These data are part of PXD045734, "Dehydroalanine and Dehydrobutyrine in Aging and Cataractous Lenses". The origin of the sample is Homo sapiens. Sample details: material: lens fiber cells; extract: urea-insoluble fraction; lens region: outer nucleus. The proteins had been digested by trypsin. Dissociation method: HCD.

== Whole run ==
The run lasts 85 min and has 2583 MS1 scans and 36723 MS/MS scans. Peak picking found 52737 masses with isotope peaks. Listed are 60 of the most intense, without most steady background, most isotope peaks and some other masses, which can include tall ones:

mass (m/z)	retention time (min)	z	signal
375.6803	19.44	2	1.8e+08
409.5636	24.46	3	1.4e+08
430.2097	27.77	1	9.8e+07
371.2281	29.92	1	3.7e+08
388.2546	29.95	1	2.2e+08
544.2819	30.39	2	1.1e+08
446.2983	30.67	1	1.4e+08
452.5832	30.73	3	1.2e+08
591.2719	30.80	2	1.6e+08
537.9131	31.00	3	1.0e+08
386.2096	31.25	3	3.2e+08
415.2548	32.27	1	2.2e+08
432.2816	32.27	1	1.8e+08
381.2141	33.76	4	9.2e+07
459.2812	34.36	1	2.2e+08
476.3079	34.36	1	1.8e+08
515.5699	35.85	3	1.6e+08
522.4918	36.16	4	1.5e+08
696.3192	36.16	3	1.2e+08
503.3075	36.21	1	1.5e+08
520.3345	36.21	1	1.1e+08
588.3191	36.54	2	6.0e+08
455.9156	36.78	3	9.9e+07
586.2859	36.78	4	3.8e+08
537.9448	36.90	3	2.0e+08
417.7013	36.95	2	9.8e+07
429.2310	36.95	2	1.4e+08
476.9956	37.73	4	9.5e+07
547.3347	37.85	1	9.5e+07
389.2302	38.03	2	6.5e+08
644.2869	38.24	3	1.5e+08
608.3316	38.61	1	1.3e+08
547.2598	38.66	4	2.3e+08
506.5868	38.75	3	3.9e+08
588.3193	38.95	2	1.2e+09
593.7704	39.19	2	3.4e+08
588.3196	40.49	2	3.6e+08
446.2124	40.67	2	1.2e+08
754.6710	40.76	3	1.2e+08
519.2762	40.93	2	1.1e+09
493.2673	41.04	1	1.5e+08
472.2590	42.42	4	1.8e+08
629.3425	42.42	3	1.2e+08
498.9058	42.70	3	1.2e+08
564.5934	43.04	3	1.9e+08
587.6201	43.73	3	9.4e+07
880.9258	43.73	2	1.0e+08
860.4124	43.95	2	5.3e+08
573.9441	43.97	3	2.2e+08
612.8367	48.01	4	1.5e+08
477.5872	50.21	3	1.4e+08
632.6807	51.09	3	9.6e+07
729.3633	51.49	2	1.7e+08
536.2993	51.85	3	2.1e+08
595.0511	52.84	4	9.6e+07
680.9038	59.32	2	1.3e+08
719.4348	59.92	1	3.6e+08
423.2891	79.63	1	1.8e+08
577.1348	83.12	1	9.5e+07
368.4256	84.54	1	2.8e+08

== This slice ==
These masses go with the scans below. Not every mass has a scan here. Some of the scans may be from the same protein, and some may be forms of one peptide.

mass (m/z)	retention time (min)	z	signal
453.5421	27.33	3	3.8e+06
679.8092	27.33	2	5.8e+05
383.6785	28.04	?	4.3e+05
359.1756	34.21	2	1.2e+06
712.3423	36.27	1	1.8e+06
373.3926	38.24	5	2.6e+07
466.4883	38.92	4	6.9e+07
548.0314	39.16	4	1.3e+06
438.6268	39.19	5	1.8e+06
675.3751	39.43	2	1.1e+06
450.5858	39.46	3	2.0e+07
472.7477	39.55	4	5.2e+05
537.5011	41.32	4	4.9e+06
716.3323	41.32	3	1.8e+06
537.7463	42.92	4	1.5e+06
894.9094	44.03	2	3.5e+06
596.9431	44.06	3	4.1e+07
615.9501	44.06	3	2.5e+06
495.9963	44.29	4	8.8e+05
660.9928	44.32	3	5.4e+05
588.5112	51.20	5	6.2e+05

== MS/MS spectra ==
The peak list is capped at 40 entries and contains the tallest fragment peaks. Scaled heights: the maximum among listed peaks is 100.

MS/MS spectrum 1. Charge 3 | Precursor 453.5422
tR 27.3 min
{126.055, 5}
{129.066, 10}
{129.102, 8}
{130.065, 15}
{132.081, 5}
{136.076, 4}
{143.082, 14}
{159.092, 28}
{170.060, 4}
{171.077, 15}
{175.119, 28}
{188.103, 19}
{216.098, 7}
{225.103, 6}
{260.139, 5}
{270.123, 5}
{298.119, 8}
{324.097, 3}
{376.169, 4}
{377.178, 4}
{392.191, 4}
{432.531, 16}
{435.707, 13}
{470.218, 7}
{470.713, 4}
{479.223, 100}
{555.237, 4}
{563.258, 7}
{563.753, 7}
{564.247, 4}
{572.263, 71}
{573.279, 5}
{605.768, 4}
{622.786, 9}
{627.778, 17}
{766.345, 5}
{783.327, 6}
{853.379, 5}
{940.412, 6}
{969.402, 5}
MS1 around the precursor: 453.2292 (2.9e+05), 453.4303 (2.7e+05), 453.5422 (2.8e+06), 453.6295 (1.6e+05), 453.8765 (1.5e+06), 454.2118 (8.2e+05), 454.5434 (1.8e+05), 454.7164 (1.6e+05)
Top hit: NTWSSSYRSDR
Match confidence: secure, 99%
Annotation: y8++ (479.223), y9++ (572.263), y1+ (175.119), immonium W (159.092), a2+ (188.103), y7++ (435.707), y10++ (622.786), b2+ (216.098), y9-NH3++ (563.753), y9-H2O++ (563.258), y8-H2O++ (470.218), y8-NH3+ (940.412), y6-NH3+ (766.345), y7-NH3+ (853.379), y3+ (377.178), immonium Y (136.076), y8-NH3++ (470.713), y6++ (392.191)

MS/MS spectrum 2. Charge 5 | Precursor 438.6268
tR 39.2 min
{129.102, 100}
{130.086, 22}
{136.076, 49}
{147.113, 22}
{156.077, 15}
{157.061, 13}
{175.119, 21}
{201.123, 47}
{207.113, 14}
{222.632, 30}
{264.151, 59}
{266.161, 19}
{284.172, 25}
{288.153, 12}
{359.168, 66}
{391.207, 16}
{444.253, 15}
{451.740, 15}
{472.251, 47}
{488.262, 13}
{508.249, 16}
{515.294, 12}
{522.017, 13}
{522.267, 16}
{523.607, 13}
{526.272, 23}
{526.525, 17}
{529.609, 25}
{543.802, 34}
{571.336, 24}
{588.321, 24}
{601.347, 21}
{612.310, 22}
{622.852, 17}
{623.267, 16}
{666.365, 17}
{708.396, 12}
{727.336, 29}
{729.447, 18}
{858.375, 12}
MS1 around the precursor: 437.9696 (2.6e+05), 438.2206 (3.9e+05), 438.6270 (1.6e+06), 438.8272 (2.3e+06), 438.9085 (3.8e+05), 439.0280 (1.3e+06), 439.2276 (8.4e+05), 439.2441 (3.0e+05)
Top hit: SDRLMSFRPIKMDAQEHK
Match confidence: secure, 99%
Annotation: y1-H2O+ (129.102), b3+ (359.168), b4+ (472.251), y6+ (727.336), y2+ (284.172), y13+++ (529.609), y5+ (612.310), y1-NH3+ (130.086), y1+ (147.113), y2-H2O+ (266.161), b11++ (666.365), internal SFR (391.207), a4+ (444.253), y3++ (207.113), b12+++ (488.262), y7+ (858.375)

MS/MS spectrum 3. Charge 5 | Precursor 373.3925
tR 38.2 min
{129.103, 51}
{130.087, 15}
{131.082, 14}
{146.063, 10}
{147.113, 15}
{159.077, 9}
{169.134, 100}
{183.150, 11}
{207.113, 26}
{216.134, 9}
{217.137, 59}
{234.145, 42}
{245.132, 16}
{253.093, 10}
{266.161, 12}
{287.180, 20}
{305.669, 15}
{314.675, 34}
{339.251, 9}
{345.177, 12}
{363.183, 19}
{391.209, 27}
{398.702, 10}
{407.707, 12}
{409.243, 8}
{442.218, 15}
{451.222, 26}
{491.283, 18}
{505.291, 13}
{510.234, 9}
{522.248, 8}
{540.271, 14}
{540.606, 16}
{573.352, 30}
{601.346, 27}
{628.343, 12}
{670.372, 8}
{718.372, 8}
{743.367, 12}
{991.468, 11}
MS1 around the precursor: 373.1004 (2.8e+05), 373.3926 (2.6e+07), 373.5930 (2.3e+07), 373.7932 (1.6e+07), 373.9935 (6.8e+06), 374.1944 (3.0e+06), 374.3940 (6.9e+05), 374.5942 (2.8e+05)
Top hit: none found

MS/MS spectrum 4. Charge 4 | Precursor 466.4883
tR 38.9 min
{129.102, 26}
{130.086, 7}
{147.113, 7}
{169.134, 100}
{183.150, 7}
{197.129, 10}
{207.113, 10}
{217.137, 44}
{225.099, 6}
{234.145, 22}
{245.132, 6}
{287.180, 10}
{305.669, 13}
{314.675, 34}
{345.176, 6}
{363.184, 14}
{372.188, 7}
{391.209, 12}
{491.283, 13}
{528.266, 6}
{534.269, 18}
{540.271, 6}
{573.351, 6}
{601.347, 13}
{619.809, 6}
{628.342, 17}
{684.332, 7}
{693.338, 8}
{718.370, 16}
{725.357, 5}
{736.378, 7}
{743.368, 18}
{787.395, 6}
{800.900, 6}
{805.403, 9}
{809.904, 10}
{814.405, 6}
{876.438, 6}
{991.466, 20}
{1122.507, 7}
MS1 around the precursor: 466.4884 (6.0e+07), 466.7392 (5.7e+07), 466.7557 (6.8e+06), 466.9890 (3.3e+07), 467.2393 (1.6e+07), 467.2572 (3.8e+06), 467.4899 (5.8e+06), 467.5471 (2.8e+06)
Top hit: no confident match

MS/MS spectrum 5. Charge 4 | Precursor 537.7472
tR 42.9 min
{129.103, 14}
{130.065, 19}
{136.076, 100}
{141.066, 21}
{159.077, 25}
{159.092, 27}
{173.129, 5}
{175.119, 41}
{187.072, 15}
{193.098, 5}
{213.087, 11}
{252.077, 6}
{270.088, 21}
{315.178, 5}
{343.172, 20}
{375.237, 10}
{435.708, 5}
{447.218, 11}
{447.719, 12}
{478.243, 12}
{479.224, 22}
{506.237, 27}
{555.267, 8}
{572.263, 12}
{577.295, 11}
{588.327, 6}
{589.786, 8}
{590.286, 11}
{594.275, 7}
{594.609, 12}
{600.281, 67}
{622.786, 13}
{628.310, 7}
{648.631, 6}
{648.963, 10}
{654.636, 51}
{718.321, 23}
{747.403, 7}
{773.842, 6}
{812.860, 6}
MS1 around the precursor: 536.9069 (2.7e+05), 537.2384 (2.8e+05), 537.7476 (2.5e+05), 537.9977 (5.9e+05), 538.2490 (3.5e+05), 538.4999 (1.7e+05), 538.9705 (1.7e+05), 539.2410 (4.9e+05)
Relative to scan 1, this peptide measures about 789.35 Da heavier. Recurring here: scan 1's y1+, y7++, y8++, y9++ and y10++.
Top hit: GEYPRWN[Deamidated]TWSSSYRSDR
Match confidence: favoured, 65%
Other candidates: GEYPRWNTWSSSYRSDR isolated at M+1 [outside chance, 20%]; something else [outside chance, 15%]
The extra dalton could be deamidation or an isotope peak.
Annotation for the leading candidate: immonium Y (136.076), y14+++ (600.281), y15+++ (654.636), y1+ (175.119), immonium W (159.092), a2+ (159.077), y8++ (479.224), b2+ (187.072), y10++ (622.786), y9++ (572.263), internal PRWN[Deamidated] (555.267), y7++ (435.708)

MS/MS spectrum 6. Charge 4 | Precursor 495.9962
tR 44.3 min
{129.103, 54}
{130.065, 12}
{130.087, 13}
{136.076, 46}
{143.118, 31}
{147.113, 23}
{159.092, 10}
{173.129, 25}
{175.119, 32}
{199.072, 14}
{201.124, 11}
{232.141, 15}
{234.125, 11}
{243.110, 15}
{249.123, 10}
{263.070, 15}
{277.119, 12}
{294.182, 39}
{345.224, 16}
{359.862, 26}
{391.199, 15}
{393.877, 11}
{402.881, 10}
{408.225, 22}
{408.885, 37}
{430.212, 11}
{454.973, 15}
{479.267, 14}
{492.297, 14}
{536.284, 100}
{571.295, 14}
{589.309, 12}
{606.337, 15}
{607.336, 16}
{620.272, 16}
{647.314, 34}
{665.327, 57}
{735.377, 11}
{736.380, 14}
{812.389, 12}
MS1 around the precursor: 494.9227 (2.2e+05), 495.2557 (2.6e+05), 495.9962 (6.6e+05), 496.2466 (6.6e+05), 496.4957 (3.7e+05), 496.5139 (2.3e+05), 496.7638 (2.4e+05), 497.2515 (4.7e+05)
Top hit: M[Oxidation]DAQEHKISLFEGANFK
Match confidence: secure, 99%
Annotation: y5+ (536.284), y6+ (665.327), y1-H2O+ (129.103), y2+ (294.182), y6-H2O+ (647.314), y1+ (147.113), y3+ (408.225), y3-NH3+ (391.199), internal GAN (243.110), b2+ (263.070), y4+ (479.267), b2-CH4SO+ (199.072), y1-NH3+ (130.087), y7+ (812.389)

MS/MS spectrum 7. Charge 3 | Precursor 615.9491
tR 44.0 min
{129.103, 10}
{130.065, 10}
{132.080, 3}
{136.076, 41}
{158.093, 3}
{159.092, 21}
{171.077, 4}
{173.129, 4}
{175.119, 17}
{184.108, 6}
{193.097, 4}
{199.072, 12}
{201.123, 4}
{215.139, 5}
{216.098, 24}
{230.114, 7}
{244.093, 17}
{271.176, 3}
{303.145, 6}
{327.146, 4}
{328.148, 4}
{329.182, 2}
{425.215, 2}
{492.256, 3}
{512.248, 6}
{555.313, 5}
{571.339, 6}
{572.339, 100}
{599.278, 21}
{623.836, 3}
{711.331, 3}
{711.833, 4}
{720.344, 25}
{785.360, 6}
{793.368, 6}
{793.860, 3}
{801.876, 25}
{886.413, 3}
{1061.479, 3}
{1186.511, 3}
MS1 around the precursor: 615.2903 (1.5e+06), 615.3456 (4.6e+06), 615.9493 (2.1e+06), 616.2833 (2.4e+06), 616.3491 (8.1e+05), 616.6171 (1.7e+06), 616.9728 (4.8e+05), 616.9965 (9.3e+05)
Top hit: [Carbamidomethyl]-GEYPRWNTWSSSYR
Match confidence: favoured, 70%
Other candidates: GE[Carbamidomethyl]YPRWNTWSSSYR [outside chance, 5%]; something else [outside chance, 25%]
Same sequence; the site is what is uncertain.
Annotation for the leading candidate: immonium Y (136.076), y11++ (720.344), y12++ (801.876), a2+ (216.098), immonium W (159.092), y5+ (599.278), b2+ (244.093), y1+ (175.119), y12-NH3++ (793.368), y6+ (785.360), y4+ (512.248), y11-NH3++ (711.833), y7+ (886.413), y1-NH3+ (158.093), b8+ (1061.479), y3+ (425.215)

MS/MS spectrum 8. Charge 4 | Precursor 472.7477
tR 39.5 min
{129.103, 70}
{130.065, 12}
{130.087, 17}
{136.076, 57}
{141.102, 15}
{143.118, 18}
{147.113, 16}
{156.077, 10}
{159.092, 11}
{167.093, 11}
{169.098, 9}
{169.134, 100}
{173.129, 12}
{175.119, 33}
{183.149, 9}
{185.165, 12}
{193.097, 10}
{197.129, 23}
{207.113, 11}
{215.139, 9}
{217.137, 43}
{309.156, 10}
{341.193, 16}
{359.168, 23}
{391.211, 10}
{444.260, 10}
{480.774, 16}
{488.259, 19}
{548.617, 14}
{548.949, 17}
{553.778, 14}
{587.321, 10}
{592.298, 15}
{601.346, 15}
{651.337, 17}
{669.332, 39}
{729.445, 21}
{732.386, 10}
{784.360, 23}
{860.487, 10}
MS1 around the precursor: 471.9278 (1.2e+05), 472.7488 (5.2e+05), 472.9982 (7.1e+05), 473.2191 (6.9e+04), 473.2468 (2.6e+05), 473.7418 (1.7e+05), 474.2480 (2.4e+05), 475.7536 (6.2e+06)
Top hit: LMSFRPIKMDAQEH[Carbamidomethyl]K
Match confidence: favoured, 75%
Other candidates: something else [outside chance, 25%]
Annotation: y1-H2O+ (129.103), a2+ (217.137), y5+ (669.332), y6+ (784.360), internal SFRP (488.259), y1-NH3+ (130.087), y13+++ iso1 (548.949), y2+ (341.193), y1+ (147.113), y14+++ (592.298), y13+++ (548.617), internal SFR (391.211), b6+ (732.386)

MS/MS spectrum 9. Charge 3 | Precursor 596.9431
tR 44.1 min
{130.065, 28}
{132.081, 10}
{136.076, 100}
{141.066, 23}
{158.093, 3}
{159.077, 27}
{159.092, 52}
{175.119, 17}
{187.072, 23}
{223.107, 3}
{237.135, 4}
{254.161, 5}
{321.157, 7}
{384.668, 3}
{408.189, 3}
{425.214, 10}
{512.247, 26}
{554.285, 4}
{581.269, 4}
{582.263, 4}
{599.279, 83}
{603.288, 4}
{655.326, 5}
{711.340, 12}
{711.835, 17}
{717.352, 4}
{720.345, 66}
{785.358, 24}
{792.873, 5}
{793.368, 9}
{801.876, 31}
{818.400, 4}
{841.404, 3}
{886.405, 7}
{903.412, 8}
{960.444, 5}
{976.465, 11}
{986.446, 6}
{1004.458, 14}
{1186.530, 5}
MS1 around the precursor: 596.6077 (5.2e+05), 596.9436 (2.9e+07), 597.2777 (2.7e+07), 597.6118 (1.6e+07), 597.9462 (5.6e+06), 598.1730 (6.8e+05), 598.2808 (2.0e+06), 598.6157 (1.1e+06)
Top hit: GEYPRWNTWSSSYR
Match confidence: secure, 99%
Annotation: immonium Y (136.076), y5+ (599.279), y11++ (720.345), immonium W (159.092), y12++ (801.876), a2+ (159.077), y4+ (512.247), y6+ (785.358), b2+ (187.072), y11-NH3++ (711.835), y1+ (175.119), b8+ (1004.458), y11-H2O++ (711.340), a8+ (976.465), y3+ (425.214), y12-NH3++ (793.368), b7+ (903.412), y2-NH3+ (321.157), y7+ (886.405), b8-H2O+ (986.446), y9+ (1186.530), y12-H2O++ (792.873), internal PR (254.161), internal PRWN (554.285), y5-H2O+ (581.269), b5+ (603.288), y3-NH3+ (408.189), y1-NH3+ (158.093), y6-NH3++ (384.668)

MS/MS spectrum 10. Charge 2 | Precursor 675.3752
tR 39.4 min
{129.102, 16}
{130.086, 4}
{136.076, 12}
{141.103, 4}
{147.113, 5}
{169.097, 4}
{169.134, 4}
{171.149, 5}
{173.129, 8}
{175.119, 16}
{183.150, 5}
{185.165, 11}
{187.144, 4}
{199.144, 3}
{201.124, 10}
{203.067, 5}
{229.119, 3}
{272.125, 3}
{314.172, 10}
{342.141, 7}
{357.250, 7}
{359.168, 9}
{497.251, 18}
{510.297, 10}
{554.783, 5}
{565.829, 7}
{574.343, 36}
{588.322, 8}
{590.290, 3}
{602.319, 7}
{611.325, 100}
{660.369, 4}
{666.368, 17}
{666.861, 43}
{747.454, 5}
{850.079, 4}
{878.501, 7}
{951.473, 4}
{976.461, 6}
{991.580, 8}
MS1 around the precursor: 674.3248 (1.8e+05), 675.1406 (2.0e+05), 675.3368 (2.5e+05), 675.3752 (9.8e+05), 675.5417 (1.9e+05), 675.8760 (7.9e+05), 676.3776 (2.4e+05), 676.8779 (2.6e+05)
Top hit: SDRLMSFRPIK
Match confidence: secure, 99%
Annotation: precursor-NH3++ (666.861), y9++ (574.343), b8++ (497.251), precursor-H2O++ (666.368), y1-H2O+ (129.102), b3+ (359.168), y8+ (991.580), y3+ (357.250), y7+ (878.501), b3-NH3+ (342.141), y9-NH3++ (565.829), b10++ (602.319), b8-NH3+ (976.461), y6+ (747.454), y1+ (147.113), b2+ (203.067), y1-NH3+ (130.086)

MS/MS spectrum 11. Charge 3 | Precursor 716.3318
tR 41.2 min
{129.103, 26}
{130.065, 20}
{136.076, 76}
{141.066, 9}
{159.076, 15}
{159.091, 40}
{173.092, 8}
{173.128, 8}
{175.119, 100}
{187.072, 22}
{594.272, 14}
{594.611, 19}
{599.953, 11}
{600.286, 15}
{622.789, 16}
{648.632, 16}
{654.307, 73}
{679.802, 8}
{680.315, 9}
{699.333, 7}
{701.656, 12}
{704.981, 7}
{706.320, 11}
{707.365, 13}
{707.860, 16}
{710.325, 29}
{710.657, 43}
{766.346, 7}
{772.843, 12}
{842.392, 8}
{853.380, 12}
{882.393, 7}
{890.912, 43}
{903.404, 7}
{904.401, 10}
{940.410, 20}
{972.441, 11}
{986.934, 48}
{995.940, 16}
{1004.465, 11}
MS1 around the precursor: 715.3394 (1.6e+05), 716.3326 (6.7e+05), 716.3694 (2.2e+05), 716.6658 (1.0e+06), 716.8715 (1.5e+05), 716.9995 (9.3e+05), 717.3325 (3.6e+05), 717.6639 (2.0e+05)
Against scan 9, this peptide measures about 358.17 Da heavier. Shared peaks include that scan's b2+, b7+, b8+ and y1+.
Top hit: GEYPRWNTWSSSYRSDR
Match confidence: probable, 90%
Annotation: y1+ (175.119), immonium Y (136.076), y15+++ (654.307), b16++ (986.934), precursor-NH3+++ (710.657), y14-NH3++ (890.912), immonium W (159.091), precursor-H2O+++ (710.325), b2+ (187.072), y8-NH3+ (940.410), y10++ (622.789), y14+++ iso1 (600.286), a2+ (159.076), y12++ (772.843), y7-NH3+ (853.380), b8+ (1004.465), y14+++ (599.953), y15-NH3++ (972.441), y13-NH3++ (842.392), y11++ (679.802), b7+ (903.404), y6-NH3+ (766.346)

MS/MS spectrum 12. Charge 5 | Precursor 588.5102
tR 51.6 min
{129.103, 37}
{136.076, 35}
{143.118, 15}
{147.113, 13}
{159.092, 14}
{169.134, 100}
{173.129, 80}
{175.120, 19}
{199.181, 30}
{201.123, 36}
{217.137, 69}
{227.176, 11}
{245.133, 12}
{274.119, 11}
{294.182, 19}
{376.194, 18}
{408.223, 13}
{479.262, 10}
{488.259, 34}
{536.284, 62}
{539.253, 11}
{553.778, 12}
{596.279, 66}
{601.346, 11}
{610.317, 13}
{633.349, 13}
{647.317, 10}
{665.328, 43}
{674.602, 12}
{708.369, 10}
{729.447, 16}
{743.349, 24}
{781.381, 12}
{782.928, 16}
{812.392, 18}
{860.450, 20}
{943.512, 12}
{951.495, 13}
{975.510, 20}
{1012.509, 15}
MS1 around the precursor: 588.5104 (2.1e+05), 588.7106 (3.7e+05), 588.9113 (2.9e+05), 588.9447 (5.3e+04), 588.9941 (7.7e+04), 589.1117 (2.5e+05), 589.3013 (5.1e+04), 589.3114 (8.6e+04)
Top hit: LMSFRPIKMDAQEHKISLFEGANFK isolated at M+1
Match confidence: favoured, 75%
Other candidates: LMSFRPIKMDAQ[Deamidated]EHKISLFEGANFK [outside chance, 15%]
The extra dalton could be deamidation or an isotope peak.
Annotation for the leading candidate: a2+ (217.137), y5+ (536.284), y6+ (665.328), y1-H2O+ (129.103), internal SFRP (488.259), y2+ (294.182), y7+ (812.392), y9+ (1012.509), y3+ (408.223), y1+ (147.113), b10++ (610.317), b2+ (245.133), y4+ (479.262), y6-H2O+ (647.317)

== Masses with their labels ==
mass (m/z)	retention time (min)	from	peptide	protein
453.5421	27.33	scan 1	NTWSSSYRSDR	CRYBB1
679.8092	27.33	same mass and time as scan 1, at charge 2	NTWSSSYRSDR	CRYBB1
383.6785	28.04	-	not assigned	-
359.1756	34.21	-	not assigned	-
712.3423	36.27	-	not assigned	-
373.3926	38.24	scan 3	not assigned	-
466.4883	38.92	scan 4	not assigned	-
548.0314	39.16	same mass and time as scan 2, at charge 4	SDRLMSFRPIKMDAQEHK	CRYBB1
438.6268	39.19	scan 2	SDRLMSFRPIKMDAQEHK	CRYBB1
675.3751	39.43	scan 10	SDRLMSFRPIK	CRYBB1
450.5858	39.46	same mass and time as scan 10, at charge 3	SDRLMSFRPIK	CRYBB1
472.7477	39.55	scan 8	LMSFRPIKMDAQEH[Carbamidomethyl]K (uncertain)	CRYBB1, if the peptide is right
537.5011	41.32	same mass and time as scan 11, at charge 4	GEYPRWNTWSSSYRSDR	CRYBB1
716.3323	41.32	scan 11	GEYPRWNTWSSSYRSDR	CRYBB1
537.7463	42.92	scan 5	GEYPRWN[Deamidated]TWSSSYRSDR (uncertain)	CRYBB1
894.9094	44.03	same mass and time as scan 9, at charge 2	GEYPRWNTWSSSYR	CRYBB1
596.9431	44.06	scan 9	GEYPRWNTWSSSYR	CRYBB1
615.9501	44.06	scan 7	[Carbamidomethyl]-GEYPRWNTWSSSYR (uncertain)	CRYBB1, if the peptide is right
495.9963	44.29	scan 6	M[Oxidation]DAQEHKISLFEGANFK	CRYBB1
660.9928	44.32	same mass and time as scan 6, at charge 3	M[Oxidation]DAQEHKISLFEGANFK	CRYBB1
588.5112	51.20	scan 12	LMSFRPIKMDAQEHKISLFEGANFK isolated at M+1 (uncertain)	CRYBB1

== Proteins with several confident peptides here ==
- Scans 1, 2, 5, 6, 9, 10, 11 and 12: 7 peptides of Beta-crystallin B1 (CRYBB1, P53674). These scans cover residues 119-160 of its 252 residues. Scans 7 and 8 may belong here too.